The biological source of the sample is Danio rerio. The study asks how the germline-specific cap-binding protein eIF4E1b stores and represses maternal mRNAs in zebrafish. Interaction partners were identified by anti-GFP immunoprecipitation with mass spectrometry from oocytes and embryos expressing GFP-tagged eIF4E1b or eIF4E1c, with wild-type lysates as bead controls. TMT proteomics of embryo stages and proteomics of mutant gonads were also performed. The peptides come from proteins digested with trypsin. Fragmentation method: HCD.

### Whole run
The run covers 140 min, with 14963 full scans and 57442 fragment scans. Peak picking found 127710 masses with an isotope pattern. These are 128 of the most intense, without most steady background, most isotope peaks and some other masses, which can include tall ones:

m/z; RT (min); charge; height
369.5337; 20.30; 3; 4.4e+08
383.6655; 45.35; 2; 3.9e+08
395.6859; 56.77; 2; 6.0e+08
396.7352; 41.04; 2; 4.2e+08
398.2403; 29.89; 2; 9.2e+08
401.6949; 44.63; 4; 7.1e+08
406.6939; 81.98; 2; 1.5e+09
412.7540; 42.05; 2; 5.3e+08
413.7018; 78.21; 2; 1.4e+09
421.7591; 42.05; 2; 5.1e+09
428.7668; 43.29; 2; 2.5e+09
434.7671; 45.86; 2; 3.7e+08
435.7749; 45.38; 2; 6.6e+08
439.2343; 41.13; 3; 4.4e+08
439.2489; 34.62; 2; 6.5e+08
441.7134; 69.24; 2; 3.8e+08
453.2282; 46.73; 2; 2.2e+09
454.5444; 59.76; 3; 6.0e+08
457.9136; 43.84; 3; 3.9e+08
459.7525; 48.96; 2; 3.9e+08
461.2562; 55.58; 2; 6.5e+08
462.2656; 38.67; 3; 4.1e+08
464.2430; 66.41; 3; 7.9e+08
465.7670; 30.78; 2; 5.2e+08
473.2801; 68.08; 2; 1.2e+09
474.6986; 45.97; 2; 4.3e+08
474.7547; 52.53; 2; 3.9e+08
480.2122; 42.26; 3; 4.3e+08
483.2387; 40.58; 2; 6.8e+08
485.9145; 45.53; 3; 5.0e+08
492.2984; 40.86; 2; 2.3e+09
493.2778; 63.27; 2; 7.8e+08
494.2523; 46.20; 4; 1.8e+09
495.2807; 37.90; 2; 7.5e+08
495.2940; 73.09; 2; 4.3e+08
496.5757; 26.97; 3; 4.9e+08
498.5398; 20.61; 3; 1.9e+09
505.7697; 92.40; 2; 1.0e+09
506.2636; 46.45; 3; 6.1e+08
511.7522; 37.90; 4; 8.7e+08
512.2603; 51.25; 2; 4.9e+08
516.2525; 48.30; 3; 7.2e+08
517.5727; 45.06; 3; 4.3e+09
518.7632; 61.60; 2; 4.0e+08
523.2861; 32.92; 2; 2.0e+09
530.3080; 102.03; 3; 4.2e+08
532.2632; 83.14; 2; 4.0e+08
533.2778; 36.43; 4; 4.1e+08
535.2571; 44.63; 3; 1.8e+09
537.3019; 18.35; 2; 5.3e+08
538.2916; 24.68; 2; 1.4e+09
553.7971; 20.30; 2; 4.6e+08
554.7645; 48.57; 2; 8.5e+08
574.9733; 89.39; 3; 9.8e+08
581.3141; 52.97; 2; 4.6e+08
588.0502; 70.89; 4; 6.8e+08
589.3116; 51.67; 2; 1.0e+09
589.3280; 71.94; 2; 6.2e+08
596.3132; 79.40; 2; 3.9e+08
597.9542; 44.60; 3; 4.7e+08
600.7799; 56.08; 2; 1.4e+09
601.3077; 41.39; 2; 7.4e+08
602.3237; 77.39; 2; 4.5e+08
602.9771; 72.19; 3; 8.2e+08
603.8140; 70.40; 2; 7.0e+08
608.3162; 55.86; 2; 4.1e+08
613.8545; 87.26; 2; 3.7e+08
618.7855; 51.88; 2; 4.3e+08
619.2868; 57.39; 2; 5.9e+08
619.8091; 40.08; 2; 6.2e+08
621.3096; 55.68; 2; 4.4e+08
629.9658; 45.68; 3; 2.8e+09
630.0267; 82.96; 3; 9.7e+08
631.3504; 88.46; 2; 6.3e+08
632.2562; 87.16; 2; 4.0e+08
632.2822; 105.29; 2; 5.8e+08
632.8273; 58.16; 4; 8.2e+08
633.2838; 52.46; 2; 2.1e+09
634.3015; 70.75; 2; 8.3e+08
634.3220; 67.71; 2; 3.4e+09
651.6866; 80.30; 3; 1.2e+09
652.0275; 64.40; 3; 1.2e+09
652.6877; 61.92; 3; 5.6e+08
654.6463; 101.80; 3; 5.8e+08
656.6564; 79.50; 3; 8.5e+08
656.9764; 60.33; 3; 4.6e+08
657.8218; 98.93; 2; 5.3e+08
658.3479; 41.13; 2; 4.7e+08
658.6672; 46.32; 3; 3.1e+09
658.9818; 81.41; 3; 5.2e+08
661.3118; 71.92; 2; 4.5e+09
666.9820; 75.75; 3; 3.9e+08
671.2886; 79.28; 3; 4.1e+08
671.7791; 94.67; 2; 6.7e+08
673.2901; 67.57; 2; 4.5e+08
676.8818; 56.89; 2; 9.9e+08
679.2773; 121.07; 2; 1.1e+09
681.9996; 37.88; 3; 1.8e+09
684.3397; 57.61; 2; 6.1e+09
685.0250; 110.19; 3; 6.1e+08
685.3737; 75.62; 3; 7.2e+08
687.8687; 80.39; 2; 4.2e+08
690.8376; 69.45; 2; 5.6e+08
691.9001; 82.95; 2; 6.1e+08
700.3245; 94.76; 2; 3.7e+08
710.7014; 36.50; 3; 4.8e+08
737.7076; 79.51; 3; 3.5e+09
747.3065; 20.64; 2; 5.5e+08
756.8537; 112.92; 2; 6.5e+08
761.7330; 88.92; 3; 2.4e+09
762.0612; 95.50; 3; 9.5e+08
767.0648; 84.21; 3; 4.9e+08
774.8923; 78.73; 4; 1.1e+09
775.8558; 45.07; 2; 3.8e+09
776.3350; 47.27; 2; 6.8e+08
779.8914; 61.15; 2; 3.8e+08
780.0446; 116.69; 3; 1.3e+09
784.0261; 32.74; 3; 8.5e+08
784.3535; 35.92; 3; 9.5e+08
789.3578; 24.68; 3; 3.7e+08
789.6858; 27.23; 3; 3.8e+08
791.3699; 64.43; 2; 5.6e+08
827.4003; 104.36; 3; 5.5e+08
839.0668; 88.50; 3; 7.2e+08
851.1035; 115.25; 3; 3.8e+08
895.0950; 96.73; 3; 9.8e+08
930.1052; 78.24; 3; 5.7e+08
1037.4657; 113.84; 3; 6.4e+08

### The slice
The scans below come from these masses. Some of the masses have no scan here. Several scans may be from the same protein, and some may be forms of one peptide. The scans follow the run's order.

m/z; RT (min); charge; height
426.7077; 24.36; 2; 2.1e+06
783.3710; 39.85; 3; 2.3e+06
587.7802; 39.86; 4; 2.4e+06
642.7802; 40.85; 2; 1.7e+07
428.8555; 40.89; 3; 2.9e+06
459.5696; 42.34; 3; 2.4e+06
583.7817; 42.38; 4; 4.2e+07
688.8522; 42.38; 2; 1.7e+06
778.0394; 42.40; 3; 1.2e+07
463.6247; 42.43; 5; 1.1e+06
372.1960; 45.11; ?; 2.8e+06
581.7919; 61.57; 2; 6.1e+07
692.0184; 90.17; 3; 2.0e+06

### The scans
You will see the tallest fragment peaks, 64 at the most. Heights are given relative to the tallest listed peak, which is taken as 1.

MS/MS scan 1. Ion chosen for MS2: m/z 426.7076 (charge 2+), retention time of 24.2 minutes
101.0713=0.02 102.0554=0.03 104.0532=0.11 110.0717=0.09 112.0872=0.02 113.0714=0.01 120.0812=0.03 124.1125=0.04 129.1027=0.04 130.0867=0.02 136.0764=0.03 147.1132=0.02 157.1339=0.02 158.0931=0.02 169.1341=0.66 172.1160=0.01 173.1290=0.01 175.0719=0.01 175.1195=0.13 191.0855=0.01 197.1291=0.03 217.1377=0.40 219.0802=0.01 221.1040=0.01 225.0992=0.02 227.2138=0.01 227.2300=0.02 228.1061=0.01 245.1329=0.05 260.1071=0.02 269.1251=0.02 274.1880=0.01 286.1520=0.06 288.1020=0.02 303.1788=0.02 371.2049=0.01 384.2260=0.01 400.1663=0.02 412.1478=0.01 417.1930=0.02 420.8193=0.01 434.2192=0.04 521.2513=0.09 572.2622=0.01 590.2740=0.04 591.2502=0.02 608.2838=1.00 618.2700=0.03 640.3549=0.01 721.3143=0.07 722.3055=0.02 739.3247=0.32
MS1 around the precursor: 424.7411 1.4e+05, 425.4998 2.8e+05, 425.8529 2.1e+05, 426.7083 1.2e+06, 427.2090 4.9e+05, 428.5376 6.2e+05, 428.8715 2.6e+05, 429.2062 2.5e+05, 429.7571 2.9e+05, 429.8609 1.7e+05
Peptide candidates: {"LMSSMQR": "99%"}
Identified fragments:
101.07  imm(Q)
104.05  imm(M)
112.09  imm(R-NH3)
158.09  y1-NH3
175.07  internal SS
175.12  y1
191.09  internal MS-CO
217.14  a2
219.08  internal MS
245.13  b2
260.11  internal MQ
286.15  y2-NH3
303.18  y2
417.19  y3-NH3
434.22  y3
521.25  y4
590.27  y5-H2O
608.28  y5
721.31  y6-H2O
739.32  y6

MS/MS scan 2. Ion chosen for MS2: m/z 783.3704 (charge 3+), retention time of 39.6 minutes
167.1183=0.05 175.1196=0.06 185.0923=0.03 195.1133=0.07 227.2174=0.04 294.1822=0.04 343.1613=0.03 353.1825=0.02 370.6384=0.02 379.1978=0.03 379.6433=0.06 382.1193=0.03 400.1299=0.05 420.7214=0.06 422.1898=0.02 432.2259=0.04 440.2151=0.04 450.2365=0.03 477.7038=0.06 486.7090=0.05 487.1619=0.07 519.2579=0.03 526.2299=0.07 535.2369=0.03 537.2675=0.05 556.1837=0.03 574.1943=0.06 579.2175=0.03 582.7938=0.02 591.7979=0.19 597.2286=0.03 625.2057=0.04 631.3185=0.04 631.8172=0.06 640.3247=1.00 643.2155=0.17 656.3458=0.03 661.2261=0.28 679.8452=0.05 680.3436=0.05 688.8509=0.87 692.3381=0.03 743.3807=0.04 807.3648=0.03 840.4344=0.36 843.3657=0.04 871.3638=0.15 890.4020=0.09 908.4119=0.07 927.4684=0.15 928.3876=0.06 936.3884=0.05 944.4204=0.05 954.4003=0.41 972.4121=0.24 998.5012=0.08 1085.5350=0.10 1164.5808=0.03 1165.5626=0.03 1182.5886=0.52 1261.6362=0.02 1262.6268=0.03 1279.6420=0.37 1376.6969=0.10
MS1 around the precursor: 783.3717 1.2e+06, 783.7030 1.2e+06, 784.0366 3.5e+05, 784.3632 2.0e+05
Peptide candidates: {"M[Oxidation]DHSSSPLTPPPSASPSGSLSHR": "99%"}
Identified fragments:
167.12  internal PP-CO
175.12  y1
185.09  internal SP
195.11  internal PP
343.16  internal PSAS
353.18  internal PPSA
370.64  b7-H2O++
379.20  internal PPPS
379.64  b7++
382.12  b3-H2O
400.13  b3
420.72  y8++
440.22  internal PPSAS
450.24  internal PPPSA
477.70  b9-H2O++
486.71  b9++
487.16  b4
526.23  b10-H2O++
535.24  b10++
537.27  internal PPPSAS
556.18  b5-H2O
574.19  b5
582.79  y12-H2O++
591.80  y12++
597.23  b6-CH4SO
631.32  y13-H2O++
631.82  y13-NH3++
640.32  y13++
643.22  b6-H2O
656.35  y6
661.23  b6
679.85  y14-H2O++
680.34  y14-NH3++
688.85  y14++
743.38  y7
807.36  b8-CH4SO
840.43  y8
843.37  a8
871.36  b8
908.41  b9-CH4SO
927.47  y9
944.42  a9
954.40  b9-H2O
972.41  b9
998.50  y10
1085.54  y11
1164.58  y12-H2O
1165.56  y12-NH3
1182.59  y12
1261.64  y13-H2O
1262.63  y13-NH3
1279.64  y13
1376.70  y14

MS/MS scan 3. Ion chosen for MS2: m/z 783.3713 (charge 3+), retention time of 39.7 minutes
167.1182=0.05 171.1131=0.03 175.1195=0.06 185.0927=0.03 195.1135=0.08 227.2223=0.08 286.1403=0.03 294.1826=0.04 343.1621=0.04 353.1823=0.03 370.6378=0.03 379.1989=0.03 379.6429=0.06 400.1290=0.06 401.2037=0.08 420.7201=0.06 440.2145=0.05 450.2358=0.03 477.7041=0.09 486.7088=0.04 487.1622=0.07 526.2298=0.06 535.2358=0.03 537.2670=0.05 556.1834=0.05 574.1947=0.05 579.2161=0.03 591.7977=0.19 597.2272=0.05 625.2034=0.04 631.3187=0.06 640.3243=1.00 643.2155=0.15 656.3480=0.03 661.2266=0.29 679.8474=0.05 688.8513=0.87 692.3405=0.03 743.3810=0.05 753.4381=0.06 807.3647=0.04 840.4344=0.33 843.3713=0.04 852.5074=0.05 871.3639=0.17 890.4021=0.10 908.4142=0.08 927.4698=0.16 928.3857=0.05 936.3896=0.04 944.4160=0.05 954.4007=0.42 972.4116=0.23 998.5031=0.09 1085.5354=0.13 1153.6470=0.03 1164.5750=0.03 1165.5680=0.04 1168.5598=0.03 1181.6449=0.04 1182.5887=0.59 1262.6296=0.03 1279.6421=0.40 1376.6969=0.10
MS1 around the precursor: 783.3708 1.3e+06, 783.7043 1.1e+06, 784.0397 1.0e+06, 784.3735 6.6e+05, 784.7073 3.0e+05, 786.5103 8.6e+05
The same precursor as scan 2 and at about the same time. Shared peaks include scan 2's y10, y11, y12, y12++, y13, y13++, y14 and y14++.
Peptide candidates: {"M[Oxidation]DHSSSPLTPPPSASPSGSLSHR": "99%"}
Identified fragments:
167.12  internal PP-CO
175.12  y1
185.09  internal SP
195.11  internal PP
343.16  internal PSAS
353.18  internal PPSA
370.64  b7-H2O++
379.20  internal PPPS
379.64  b7++
400.13  b3
420.72  y8++
440.21  internal PPSAS
450.24  internal PPPSA
477.70  b9-H2O++
486.71  b9++
487.16  b4
526.23  b10-H2O++
535.24  b10++
537.27  internal PPPSAS
556.18  b5-H2O
574.19  b5
591.80  y12++
597.23  b6-CH4SO
631.32  y13-H2O++
640.32  y13++
643.22  b6-H2O
656.35  y6
661.23  b6
679.85  y14-H2O++
688.85  y14++
743.38  y7
807.36  b8-CH4SO
840.43  y8
843.37  a8
871.36  b8
908.41  b9-CH4SO
927.47  y9
944.42  a9
954.40  b9-H2O
972.41  b9
998.50  y10
1085.54  y11
1164.58  y12-H2O
1165.57  y12-NH3
1182.59  y12
1279.64  y13
1376.70  y14

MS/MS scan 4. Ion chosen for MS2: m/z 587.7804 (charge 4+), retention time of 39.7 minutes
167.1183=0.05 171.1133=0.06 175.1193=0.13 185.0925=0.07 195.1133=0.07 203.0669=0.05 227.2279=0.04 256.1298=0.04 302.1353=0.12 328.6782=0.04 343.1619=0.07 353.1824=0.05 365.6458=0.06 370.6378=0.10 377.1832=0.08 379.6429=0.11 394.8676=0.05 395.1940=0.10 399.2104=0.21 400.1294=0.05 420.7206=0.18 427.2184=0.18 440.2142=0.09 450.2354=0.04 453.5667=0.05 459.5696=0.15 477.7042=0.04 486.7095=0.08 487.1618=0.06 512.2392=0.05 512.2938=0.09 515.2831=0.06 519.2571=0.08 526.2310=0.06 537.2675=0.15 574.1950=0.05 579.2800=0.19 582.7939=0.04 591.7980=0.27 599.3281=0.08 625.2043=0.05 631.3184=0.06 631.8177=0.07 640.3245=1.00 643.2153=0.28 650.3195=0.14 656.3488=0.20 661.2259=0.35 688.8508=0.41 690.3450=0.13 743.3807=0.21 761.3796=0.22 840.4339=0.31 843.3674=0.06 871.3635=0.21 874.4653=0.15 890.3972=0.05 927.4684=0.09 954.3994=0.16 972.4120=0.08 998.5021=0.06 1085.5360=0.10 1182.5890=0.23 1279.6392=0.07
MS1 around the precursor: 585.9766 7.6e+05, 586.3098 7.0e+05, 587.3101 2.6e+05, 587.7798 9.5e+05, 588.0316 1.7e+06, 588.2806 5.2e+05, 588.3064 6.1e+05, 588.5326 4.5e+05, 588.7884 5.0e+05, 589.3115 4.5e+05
Same neutral mass as scan 3, at another charge and at about the same time. Recurring here: that scan's y9, y10, y11, y12, y12++, y13, y13++ and y14++.
Peptide candidates: {"M[Oxidation]DHSSSPLTPPPSASPSGSLSHR": "99%"}
Identified fragments:
167.12  internal PP-CO
175.12  y1
185.09  internal SP
195.11  internal PP
256.13  internal PSA
328.68  y6++
343.16  internal PSAS
353.18  internal PPSA
370.64  b7-H2O++
379.64  b7++
394.87  y12+++
399.21  y3
400.13  b3
420.72  y8++
427.22  y13+++
440.21  internal PPSAS
450.24  internal PPPSA
459.57  y14+++
477.70  b9-H2O++
486.71  b9++
487.16  b4
512.29  y4
526.23  b10-H2O++
537.27  internal PPPSAS
574.20  b5
582.79  y12-H2O++
591.80  y12++
599.33  y5
631.32  y13-H2O++
631.82  y13-H2O++ M+1
640.32  y13++
643.22  b6-H2O
656.35  y6
661.23  b6
688.85  y14++
743.38  y7
840.43  y8
843.37  a8
871.36  b8
927.47  y9
954.40  b9-H2O
972.41  b9
998.50  y10
1085.54  y11
1182.59  y12
1279.64  y13

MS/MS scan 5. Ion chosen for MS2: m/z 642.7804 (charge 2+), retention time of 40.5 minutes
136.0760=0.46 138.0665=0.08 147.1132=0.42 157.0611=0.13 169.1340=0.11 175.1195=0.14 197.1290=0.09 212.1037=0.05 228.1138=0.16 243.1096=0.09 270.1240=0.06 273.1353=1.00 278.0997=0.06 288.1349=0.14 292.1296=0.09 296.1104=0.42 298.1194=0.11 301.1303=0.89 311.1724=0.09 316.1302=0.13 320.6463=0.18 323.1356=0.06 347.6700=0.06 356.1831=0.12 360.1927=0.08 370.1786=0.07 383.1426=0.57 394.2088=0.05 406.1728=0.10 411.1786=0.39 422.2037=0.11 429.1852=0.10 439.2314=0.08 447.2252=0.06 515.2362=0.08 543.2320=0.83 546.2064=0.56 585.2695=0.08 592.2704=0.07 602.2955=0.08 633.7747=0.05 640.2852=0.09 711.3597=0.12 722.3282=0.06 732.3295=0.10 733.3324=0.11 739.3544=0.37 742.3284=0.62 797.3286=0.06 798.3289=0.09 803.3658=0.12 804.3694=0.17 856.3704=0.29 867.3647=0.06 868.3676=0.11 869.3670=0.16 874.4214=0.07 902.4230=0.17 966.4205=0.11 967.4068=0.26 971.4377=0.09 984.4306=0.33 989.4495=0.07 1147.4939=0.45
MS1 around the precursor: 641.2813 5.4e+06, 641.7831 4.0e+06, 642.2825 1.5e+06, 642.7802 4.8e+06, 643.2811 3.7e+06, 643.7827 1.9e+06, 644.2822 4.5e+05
Peptide candidates: {"HYQNPVYSC[+45.9877]K": "90%"}
Identified fragments:
136.08  imm(Y)
147.11  y1
169.13  internal PV-CO
197.13  internal PV
212.10  internal NP
243.11  internal QN
273.14  a2
278.10  y2-H2O
292.13  internal YQ
296.11  y2
301.13  b2
311.17  internal NPV
320.65  b5++
360.19  internal PVY
370.18  b6++
383.14  y3
406.17  internal YQN
411.18  b3-H2O
429.19  b3
439.23  internal QNPV
447.23  internal PVYS
515.24  a4
543.23  b4
546.21  y4
633.77  precursor-H2O++
640.29  b5
711.36  a6
722.33  b6-NH3
739.35  b6
742.33  y6
856.37  y7
874.42  a7
902.42  b7
966.42  y8-H2O
967.41  y8-NH3
971.44  b8-H2O
984.43  y8
989.45  b8
1147.49  y9

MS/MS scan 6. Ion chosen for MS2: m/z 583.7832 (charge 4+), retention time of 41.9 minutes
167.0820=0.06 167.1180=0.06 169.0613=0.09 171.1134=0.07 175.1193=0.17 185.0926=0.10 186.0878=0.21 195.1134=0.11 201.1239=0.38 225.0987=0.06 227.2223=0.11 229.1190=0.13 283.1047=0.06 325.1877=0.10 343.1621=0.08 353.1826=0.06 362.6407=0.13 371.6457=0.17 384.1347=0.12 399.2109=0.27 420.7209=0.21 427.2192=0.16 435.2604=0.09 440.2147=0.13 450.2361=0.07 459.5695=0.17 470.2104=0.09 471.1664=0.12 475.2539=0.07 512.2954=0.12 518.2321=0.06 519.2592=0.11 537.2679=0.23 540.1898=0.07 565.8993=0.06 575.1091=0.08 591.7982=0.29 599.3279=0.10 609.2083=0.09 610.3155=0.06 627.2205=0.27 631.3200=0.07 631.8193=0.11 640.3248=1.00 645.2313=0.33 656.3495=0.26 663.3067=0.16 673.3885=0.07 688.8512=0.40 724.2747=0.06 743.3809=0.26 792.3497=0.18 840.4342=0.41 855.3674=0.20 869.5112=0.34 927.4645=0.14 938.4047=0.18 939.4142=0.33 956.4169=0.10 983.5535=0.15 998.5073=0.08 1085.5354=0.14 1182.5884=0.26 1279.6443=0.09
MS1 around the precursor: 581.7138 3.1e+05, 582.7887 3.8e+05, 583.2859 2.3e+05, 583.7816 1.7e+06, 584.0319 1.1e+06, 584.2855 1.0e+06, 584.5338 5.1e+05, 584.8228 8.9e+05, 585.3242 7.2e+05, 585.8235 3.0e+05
Compared with scan 2, the neutral mass is about 15.99 Da lighter. Shared peaks include that scan's y9, y10, y11, y12, y12++, y13, y13++ and y14++. Moved by the same mass, divided by the ion's charge: scan 2's b3 to 384.13, b4 to 471.17, b6 to 645.23, b7++ to 371.65, b8 to 855.37.
Peptide candidates: {"MDHSSSPLTPPPSASPSGSLSHR": "99%"}
Identified fragments:
167.08  internal SP-H2O
167.12  internal PP-CO
175.12  y1
185.09  internal SP
195.11  internal PP
201.12  internal SL
225.10  internal HS
343.16  internal PSAS
353.18  internal PPSA
362.64  b7-H2O++
371.65  b7++
384.13  b3
399.21  y3
420.72  y8++
427.22  y13+++
440.21  internal PPSAS
450.24  internal PPPSA
459.57  y14+++
471.17  b4
512.30  y4
518.23  b10-H2O++
537.27  internal PPPSAS
540.19  b5-H2O
591.80  y12++
599.33  y5
627.22  b6-H2O
631.32  y13-H2O++
640.32  y13++
645.23  b6
656.35  y6
688.85  y14++
724.27  b7-H2O
743.38  y7
840.43  y8
855.37  b8
927.46  y9
938.40  b9-H2O
956.42  b9
998.51  y10
1085.54  y11
1182.59  y12
1279.64  y13

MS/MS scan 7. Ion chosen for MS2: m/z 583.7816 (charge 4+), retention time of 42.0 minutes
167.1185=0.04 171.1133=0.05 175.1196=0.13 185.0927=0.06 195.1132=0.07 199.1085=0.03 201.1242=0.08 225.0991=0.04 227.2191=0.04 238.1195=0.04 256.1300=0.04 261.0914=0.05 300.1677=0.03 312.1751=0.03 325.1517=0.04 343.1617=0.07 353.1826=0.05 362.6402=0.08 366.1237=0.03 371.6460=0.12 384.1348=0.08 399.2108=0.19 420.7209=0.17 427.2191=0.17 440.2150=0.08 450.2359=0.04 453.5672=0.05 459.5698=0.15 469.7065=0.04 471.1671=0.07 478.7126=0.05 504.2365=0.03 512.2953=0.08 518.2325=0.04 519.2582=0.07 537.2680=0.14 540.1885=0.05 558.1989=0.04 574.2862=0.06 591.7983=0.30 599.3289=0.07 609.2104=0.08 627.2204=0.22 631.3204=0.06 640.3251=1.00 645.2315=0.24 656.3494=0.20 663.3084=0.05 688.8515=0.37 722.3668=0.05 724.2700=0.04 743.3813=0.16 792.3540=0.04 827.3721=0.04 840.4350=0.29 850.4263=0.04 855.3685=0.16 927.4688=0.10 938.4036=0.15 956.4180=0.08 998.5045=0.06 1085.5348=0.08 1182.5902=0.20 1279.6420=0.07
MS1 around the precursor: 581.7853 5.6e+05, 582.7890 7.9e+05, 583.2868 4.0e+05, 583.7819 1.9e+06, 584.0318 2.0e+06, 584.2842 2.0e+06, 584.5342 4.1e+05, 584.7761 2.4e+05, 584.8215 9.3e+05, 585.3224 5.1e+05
The same precursor as scan 6 and at about the same time. Shared peaks include that scan's y11, y12, y12++, y13, y13++, y13+++, y14++ and y14+++.
Peptide candidates: {"MDHSSSPLTPPPSASPSGSLSHR": "99%"}
Identified fragments:
167.12  internal PP-CO
171.11  internal TP-CO
175.12  y1
185.09  internal SP
195.11  internal PP
199.11  internal TP
201.12  internal SL
225.10  internal HS
238.12  internal PSA-H2O
256.13  internal PSA
300.17  y5++
312.18  y2
343.16  internal PSAS
353.18  internal PPSA
362.64  b7-H2O++
366.12  b3-H2O
371.65  b7++
384.13  b3
399.21  y3
420.72  y8++
427.22  y13+++
440.22  internal PPSAS
450.24  internal PPPSA
459.57  y14+++
469.71  b9-H2O++
471.17  b4
478.71  b9++
512.30  y4
518.23  b10-H2O++
537.27  internal PPPSAS
540.19  b5-H2O
558.20  b5
591.80  y12++
599.33  y5
627.22  b6-H2O
631.32  y13-H2O++
640.33  y13++
645.23  b6
656.35  y6
688.85  y14++
724.27  b7-H2O
743.38  y7
827.37  a8
840.44  y8
855.37  b8
927.47  y9
938.40  b9-H2O
956.42  b9
998.50  y10
1085.53  y11
1182.59  y12
1279.64  y13

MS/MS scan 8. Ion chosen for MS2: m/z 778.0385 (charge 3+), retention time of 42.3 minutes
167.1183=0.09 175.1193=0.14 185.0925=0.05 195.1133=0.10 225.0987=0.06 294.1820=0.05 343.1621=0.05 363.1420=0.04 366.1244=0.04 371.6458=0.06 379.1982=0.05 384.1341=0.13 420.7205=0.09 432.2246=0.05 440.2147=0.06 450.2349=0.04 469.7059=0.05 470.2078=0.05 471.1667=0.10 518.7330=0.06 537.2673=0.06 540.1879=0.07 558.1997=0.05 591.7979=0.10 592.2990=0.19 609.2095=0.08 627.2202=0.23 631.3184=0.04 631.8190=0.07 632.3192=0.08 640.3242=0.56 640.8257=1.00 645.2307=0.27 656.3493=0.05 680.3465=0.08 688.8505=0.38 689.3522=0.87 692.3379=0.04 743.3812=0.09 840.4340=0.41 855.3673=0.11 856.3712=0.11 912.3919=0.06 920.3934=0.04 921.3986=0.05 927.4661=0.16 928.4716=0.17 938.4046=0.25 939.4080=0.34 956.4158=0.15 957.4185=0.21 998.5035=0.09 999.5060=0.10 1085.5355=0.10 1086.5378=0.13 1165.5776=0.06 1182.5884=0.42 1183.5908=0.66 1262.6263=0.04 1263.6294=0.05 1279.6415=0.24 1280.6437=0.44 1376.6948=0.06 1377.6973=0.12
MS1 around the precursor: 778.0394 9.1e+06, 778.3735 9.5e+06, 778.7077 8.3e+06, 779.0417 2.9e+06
The same neutral mass as scan 7, at another charge and at about the same time. Shared peaks include scan 7's y9, y10, y11, y12, y12++, y13, y13++ and y14++.
Peptide candidates: {"MDHSSSPLTPPPSASPSGSLSHR": "99%"}
Identified fragments:
167.12  internal PP-CO
175.12  y1
185.09  internal SP
195.11  internal PP
225.10  internal HS
343.16  internal PSAS
366.12  b3-H2O
371.65  b7++
379.20  internal PPPS
384.13  b3
420.72  y8++
440.21  internal PPSAS
450.23  internal PPPSA
469.71  b9-H2O++
470.21  b9-H2O++ M+1
471.17  b4
537.27  internal PPPSAS
540.19  b5-H2O
558.20  b5
591.80  y12++
627.22  b6-H2O
631.32  y13-H2O++
640.32  y13++
645.23  b6
656.35  y6
688.85  y14++
743.38  y7
840.43  y8
855.37  b8
856.37  b8 M+1
927.47  y9
928.47  y9 M+1
938.40  b9-H2O
956.42  b9
998.50  y10
999.51  y10 M+1
1085.54  y11
1086.54  y11 M+1
1182.59  y12
1262.63  y13-NH3
1263.63  y13-NH3 M+1
1279.64  y13
1376.69  y14

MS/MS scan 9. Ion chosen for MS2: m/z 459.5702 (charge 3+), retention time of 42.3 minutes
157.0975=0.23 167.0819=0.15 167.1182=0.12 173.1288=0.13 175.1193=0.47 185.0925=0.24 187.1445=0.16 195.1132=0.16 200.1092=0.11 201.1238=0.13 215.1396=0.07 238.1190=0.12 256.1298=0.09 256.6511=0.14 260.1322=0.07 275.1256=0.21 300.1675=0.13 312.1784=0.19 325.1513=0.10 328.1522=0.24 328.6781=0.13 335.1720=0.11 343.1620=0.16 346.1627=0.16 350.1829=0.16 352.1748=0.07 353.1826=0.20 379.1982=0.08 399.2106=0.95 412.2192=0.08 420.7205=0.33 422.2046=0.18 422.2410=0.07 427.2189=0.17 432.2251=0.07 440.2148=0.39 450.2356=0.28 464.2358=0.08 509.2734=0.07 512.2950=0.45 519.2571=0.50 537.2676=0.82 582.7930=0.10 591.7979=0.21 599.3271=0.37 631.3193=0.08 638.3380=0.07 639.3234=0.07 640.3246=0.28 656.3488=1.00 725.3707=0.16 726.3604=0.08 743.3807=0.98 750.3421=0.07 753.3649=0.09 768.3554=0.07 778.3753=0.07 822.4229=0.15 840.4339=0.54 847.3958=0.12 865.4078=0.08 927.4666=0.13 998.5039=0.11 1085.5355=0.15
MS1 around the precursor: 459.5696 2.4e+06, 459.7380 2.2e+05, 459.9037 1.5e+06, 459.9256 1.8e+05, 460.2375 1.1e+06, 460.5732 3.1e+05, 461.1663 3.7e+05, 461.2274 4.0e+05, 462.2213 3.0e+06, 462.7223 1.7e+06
Against scan 8, this peptide measures about 955.40 Da lighter. Recurring here: that scan's y7, y8, y8++, y9, y10, y11, y12++ and y13++.
Peptide candidates: {"PPPSASPSGSLSHR": "99%"}
Identified fragments:
157.10  internal PS-CO
167.08  internal PS-H2O
167.12  a2
173.13  internal SL-CO
175.12  y1
185.09  internal PS
195.11  b2
200.11  y3++
201.12  internal SL
238.12  internal PSA-H2O
256.13  internal PSA
256.65  y4++
300.17  y5++
312.18  y2
328.68  y6++
343.16  internal PSAS
353.18  internal PPSA
379.20  b4
399.21  y3
420.72  y8++
422.24  a5
427.22  y13+++
432.23  b5-H2O
440.21  internal PPSAS
450.24  b5
464.24  y9++
509.27  a6
512.30  y4
519.26  b6-H2O
537.27  b6
582.79  y12-H2O++
591.80  y12++
599.33  y5
631.32  y13-H2O++
638.34  y6-H2O
639.32  y6-NH3
640.32  y13++
656.35  y6
725.37  y7-H2O
726.36  y7-NH3
743.38  y7
778.38  b9
822.42  y8-H2O
840.43  y8
847.40  b10-H2O
865.41  b10
927.47  y9
998.50  y10
1085.54  y11

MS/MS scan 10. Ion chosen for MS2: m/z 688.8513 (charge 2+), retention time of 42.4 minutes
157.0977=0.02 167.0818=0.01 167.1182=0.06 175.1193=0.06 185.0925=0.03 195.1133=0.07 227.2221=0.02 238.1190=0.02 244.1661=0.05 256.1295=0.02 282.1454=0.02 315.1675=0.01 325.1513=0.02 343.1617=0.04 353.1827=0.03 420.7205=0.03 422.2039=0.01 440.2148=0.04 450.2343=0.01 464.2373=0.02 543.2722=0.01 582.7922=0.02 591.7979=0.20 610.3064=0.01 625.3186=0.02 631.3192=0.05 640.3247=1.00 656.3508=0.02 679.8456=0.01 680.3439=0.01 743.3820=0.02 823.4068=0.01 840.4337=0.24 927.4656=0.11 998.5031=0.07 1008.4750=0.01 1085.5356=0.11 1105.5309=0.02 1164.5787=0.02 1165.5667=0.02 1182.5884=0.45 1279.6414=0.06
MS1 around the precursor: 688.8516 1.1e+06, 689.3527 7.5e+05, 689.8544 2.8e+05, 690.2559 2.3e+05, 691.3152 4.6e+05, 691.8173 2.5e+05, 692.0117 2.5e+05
The same neutral mass as scan 9, in a different charge state and at about the same time. Recurring here: that scan's y8, y8++, y9, y9++, y10, y11, y12++ and y13++.
Peptide candidates: {"PPPSASPSGSLSHR": "99%"}
Identified fragments:
157.10  internal PS-CO
167.08  internal PS-H2O
167.12  a2
175.12  y1
185.09  internal PS
195.11  b2
238.12  internal PSA-H2O
256.13  internal PSA
282.15  internal PPS
343.16  internal PSAS
353.18  internal PPSA
420.72  y8++
440.21  internal PPSAS
450.23  b5
464.24  y9++
543.27  y11++
582.79  y12-H2O++
591.80  y12++
631.32  y13-H2O++
640.32  y13++
656.35  y6
679.85  precursor-H2O++
680.34  precursor-NH3++
743.38  y7
823.41  y8-NH3
840.43  y8
927.47  y9
998.50  y10
1085.54  y11
1164.58  y12-H2O
1165.57  y12-NH3
1182.59  y12
1279.64  y13

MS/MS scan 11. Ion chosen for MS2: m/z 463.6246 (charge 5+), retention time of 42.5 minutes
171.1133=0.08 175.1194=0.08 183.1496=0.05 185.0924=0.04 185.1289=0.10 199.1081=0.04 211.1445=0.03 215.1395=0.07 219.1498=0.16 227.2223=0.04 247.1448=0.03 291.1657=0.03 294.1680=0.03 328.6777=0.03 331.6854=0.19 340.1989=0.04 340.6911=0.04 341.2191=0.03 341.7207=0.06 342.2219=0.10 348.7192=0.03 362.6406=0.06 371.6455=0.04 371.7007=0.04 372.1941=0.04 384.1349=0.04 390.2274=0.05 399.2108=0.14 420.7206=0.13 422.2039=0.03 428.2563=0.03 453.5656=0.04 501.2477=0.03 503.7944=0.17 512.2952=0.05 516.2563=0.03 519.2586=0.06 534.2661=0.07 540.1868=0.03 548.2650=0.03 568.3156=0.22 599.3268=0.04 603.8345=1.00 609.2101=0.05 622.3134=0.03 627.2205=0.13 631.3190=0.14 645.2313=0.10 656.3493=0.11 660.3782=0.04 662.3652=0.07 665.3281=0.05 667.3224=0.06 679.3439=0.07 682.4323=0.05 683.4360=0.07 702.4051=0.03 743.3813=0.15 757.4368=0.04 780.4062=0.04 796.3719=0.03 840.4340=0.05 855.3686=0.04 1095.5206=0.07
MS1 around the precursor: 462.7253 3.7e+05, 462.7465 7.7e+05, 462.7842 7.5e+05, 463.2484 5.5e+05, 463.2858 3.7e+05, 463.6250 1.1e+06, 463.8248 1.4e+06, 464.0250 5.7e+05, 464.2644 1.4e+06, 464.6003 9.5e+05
Peptide candidates: {"MDHSSSPLTPPPS[Dehydrated]ASPSGSLSHR": "50%", "MDHSSSPLTPPPSAS[Dehydrated]PSGSLSHR": "40%"}
Identified fragments, taking the likeliest candidate:
175.12  y1
291.17  y5-H2O++
294.17  y2-H2O
328.68  y6++
362.64  b7-H2O++
371.65  b7++
372.19  y7++
384.13  b3
399.21  y3
420.72  y8++
422.20  internal PPS[Dehydrated]AS
453.57  y14+++
512.30  y4
519.26  internal PPPS[Dehydrated]AS
534.27  y11++
540.19  b5-H2O
599.33  y5
622.31  y13-H2O++
627.22  b6-H2O
631.32  y13++
645.23  b6
656.35  y6
743.38  y7
840.43  y8
855.37  b8

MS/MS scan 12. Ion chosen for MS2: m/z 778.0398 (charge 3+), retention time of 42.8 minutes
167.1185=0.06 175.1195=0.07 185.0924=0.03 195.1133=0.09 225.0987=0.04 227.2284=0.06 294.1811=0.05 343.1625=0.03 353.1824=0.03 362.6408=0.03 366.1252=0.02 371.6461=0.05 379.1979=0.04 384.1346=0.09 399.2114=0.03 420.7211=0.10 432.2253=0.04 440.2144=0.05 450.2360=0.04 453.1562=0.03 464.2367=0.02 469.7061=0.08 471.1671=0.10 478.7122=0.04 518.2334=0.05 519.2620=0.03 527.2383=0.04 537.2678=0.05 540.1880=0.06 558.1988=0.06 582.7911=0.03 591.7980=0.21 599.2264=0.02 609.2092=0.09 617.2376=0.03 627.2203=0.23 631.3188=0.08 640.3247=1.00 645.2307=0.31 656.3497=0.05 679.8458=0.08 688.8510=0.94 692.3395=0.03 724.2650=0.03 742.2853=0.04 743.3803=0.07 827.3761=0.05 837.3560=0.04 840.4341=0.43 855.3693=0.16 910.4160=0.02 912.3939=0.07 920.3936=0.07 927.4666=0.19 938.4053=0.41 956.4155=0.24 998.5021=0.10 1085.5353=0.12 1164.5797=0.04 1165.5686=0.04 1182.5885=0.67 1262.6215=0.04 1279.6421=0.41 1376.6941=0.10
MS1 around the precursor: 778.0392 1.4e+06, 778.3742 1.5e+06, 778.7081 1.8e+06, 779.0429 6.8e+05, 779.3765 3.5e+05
The same neutral mass as scan 7, at another charge. Shared peaks include scan 7's y9, y10, y11, y12, y12++, y13, y13++ and y14++.
Peptide candidates: {"MDHSSSPLTPPPSASPSGSLSHR": "99%"}
Identified fragments:
167.12  internal PP-CO
175.12  y1
185.09  internal SP
195.11  internal PP
225.10  internal HS
343.16  internal PSAS
353.18  internal PPSA
362.64  b7-H2O++
366.13  b3-H2O
371.65  b7++
379.20  internal PPPS
384.13  b3
399.21  y3
420.72  y8++
440.21  internal PPSAS
450.24  internal PPPSA
453.16  b4-H2O
464.24  y9++
469.71  b9-H2O++
471.17  b4
478.71  b9++
518.23  b10-H2O++
527.24  b10++
537.27  internal PPPSAS
540.19  b5-H2O
558.20  b5
582.79  y12-H2O++
591.80  y12++
617.24  a6
627.22  b6-H2O
631.32  y13-H2O++
640.32  y13++
645.23  b6
656.35  y6
679.85  y14-H2O++
688.85  y14++
742.29  b7
743.38  y7
827.38  a8
837.36  b8-H2O
840.43  y8
855.37  b8
927.47  y9
938.41  b9-H2O
956.42  b9
998.50  y10
1085.54  y11
1164.58  y12-H2O
1165.57  y12-NH3
1182.59  y12
1262.62  y13-NH3
1279.64  y13
1376.69  y14

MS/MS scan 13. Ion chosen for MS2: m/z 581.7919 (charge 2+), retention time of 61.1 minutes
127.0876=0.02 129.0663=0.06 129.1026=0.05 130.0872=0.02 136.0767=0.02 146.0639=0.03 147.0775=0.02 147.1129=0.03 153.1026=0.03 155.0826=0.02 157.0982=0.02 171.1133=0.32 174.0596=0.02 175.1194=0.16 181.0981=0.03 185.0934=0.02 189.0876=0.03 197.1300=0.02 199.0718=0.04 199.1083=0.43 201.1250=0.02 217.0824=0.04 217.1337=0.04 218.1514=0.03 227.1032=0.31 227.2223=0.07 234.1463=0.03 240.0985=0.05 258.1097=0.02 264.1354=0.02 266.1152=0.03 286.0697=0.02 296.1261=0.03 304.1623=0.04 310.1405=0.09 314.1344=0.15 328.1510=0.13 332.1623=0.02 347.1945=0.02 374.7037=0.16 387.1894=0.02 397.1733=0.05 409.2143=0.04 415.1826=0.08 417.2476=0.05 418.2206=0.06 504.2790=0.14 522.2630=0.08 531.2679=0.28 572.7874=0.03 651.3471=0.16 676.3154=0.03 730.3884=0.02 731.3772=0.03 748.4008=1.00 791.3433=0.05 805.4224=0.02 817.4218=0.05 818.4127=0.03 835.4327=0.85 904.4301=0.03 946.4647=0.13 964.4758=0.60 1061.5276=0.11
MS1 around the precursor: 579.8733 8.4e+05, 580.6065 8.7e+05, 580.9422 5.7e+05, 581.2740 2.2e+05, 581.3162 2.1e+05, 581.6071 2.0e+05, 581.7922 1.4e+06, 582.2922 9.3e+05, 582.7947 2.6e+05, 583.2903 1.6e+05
Peptide candidates: {"TPESPFSIER": "99%"}
Identified fragments:
157.10  internal SP-CO
171.11  a2
175.12  y1
181.10  b2-H2O
185.09  internal SP
189.09  internal ES-CO
199.07  internal ES-H2O
199.11  b2
201.13  internal SI
217.08  internal ES
227.10  internal PE
296.13  internal PES-H2O
304.16  y2
310.14  b3-H2O
314.13  internal PES
328.15  b3
332.16  internal SPF
374.70  y6++
387.19  a4
397.17  b4-H2O
409.21  y7-H2O++
415.18  b4
417.25  y3
418.22  y7++
504.28  y4
522.26  y9-H2O++
531.27  y9++
572.79  precursor-H2O++
651.35  y5
730.39  y6-H2O
731.38  y6-NH3
748.40  y6
817.42  y7-H2O
818.41  y7-NH3
835.43  y7
946.46  y8-H2O
964.48  y8
1061.53  y9

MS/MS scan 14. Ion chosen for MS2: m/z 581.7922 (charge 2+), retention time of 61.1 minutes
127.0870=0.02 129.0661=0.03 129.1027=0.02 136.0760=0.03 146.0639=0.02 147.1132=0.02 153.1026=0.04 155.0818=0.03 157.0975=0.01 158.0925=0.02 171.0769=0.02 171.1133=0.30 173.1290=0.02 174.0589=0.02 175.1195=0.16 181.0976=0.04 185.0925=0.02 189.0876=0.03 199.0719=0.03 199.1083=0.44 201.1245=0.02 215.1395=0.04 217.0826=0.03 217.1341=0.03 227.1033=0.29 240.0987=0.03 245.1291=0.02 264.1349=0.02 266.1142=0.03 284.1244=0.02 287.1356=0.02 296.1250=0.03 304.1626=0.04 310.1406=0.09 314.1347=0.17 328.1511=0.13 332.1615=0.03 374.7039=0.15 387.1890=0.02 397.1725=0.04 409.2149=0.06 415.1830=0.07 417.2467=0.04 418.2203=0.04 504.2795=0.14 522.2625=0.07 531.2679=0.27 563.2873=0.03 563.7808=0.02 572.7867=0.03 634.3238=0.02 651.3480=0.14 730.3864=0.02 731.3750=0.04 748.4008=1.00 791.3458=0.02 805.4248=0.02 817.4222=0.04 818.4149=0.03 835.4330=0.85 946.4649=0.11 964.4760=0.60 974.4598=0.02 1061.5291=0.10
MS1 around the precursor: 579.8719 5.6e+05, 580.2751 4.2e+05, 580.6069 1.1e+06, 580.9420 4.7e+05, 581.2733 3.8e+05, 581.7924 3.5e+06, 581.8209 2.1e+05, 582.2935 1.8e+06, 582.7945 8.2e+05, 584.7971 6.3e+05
Same precursor as scan 13 and at about the same time. Recurring here: that scan's y5, y6, y6++, y7, y7++, y8, y9 and y9++.
Peptide candidates: {"TPESPFSIER": "99%"}
Identified fragments:
157.10  internal SP-CO
158.09  y1-NH3
171.11  a2
173.13  internal SI-CO
175.12  y1
181.10  b2-H2O
185.09  internal SP
189.09  internal ES-CO
199.07  internal ES-H2O
199.11  b2
201.12  internal SI
217.08  internal ES
217.13  internal PF-CO
227.10  internal PE
245.13  internal PF
287.14  y2-NH3
296.13  internal PES-H2O
304.16  y2
310.14  b3-H2O
314.13  internal PES
328.15  b3
332.16  internal SPF
374.70  y6++
387.19  a4
397.17  b4-H2O
409.21  y7-H2O++
415.18  b4
417.25  y3
418.22  y7++
504.28  y4
522.26  y9-H2O++
531.27  y9++
572.79  precursor-H2O++
634.32  y5-NH3
651.35  y5
730.39  y6-H2O
731.38  y6-NH3
748.40  y6
817.42  y7-H2O
835.43  y7
946.46  y8-H2O
964.48  y8
1061.53  y9

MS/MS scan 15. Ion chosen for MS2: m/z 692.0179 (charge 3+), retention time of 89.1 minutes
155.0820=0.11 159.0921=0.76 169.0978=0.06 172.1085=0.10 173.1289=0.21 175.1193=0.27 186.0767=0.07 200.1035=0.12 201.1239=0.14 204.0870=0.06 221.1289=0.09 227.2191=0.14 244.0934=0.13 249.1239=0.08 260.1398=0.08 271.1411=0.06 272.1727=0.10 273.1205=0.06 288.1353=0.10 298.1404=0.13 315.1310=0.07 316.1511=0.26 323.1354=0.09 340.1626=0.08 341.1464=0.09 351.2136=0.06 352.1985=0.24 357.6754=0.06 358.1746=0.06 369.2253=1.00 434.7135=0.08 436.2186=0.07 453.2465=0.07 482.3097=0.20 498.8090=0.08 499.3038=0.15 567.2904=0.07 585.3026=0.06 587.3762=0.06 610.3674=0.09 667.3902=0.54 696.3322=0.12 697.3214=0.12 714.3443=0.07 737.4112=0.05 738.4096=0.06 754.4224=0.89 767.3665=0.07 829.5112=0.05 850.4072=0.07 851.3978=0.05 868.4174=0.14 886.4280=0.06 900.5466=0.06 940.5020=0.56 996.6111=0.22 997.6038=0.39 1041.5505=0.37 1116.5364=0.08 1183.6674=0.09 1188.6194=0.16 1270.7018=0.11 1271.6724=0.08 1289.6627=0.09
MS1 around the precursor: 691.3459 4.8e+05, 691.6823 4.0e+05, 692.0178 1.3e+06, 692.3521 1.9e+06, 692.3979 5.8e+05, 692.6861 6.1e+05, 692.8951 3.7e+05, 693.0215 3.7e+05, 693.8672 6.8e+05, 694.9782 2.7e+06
Peptide candidates: {"QAASINEATFTWSGQLPPR": "99%"}
Identified fragments:
159.09  imm(W)
172.11  a2
173.13  internal SI-CO
175.12  y1
200.10  b2
201.12  internal SI
221.13  internal TF-CO
244.09  internal NE
249.12  internal TF
260.14  internal TW-CO
271.14  b3
272.17  y2
273.12  internal SGQ
288.14  internal TW
315.13  internal NEA
340.16  b4-H2O
341.15  b4-NH3
351.21  y3-H2O
352.20  y3-NH3
358.17  b4
369.23  y3
453.25  b5-H2O
482.31  y4
567.29  b6-H2O
585.30  b6
610.37  y5
667.39  y6
696.33  b7-H2O
697.32  b7-NH3
714.34  b7
754.42  y7
767.37  b8-H2O
868.42  b9-H2O
886.43  b9
940.50  y8
1041.55  y9
1116.54  b11-H2O
1188.62  y10
1289.66  y11

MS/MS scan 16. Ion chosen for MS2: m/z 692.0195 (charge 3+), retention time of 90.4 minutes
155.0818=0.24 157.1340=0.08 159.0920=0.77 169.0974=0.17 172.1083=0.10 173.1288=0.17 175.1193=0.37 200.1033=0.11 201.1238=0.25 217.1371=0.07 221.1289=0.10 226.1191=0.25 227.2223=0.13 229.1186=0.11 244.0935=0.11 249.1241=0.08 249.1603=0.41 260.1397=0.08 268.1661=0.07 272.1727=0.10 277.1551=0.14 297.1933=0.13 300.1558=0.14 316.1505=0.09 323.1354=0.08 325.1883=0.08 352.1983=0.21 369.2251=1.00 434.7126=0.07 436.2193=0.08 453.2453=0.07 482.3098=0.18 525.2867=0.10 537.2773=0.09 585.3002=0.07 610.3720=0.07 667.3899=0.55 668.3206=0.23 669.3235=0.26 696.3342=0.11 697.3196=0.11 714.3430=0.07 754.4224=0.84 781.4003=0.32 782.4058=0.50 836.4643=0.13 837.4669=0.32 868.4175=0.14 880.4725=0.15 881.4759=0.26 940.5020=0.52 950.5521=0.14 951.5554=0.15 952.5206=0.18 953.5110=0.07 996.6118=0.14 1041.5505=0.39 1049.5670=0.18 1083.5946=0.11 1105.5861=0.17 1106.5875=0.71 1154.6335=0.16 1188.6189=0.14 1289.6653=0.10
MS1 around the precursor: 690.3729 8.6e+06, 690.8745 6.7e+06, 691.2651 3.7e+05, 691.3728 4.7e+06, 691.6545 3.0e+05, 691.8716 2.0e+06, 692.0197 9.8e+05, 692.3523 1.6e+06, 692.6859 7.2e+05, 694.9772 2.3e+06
Same precursor as scan 15. The peaks in common include scan 15's y4, y5, y6, y7, y8, y9, y10 and y11.
Peptide candidates: {"QAASINEATFTWSGQLPPR": "99%"}
Identified fragments:
159.09  imm(W)
172.11  a2
173.13  internal SI-CO
175.12  y1
200.10  b2
201.12  internal SI
221.13  internal TF-CO
244.09  internal NE
249.12  internal TF
272.17  y2
352.20  y3-NH3
369.23  y3
453.25  b5-H2O
482.31  y4
585.30  b6
610.37  y5
667.39  y6
696.33  b7-H2O
697.32  b7-NH3
714.34  b7
754.42  y7
868.42  b9-H2O
940.50  y8
1041.55  y9
1188.62  y10
1289.67  y11

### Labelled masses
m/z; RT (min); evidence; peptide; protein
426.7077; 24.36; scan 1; LMSSMQR; cpeb1
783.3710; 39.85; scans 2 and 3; M[Oxidation]DHSSSPLTPPPSASPSGSLSHR; cpeb1
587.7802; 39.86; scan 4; M[Oxidation]DHSSSPLTPPPSASPSGSLSHR; cpeb1
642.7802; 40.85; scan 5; HYQNPVYSC[+45.9877]K; cpeb1
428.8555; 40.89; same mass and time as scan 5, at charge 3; HYQNPVYSC[+45.9877]K; cpeb1
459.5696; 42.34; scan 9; PPPSASPSGSLSHR; cpeb1
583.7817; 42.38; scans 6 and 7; MDHSSSPLTPPPSASPSGSLSHR; cpeb1
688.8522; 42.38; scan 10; PPPSASPSGSLSHR; cpeb1
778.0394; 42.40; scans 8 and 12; MDHSSSPLTPPPSASPSGSLSHR; cpeb1
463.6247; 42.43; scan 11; MDHSSSPLTPPPS[Dehydrated]ASPSGSLSHR (site uncertain); cpeb1
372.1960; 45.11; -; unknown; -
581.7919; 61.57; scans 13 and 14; TPESPFSIER; cpeb1
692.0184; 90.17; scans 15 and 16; QAASINEATFTWSGQLPPR; cpeb1

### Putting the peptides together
- Scans 1, 2, 3, 4, 5, 6, 7, 8, 9, 10, 11, 12, 13, 14, 15 and 16: 6 peptides of Cytoplasmic polyadenylation element-binding protein 1 (cpeb1, Q9YGX5). These scans cover residues 207-213, 224-246, 261-270 and 277-305 of its 559 residues.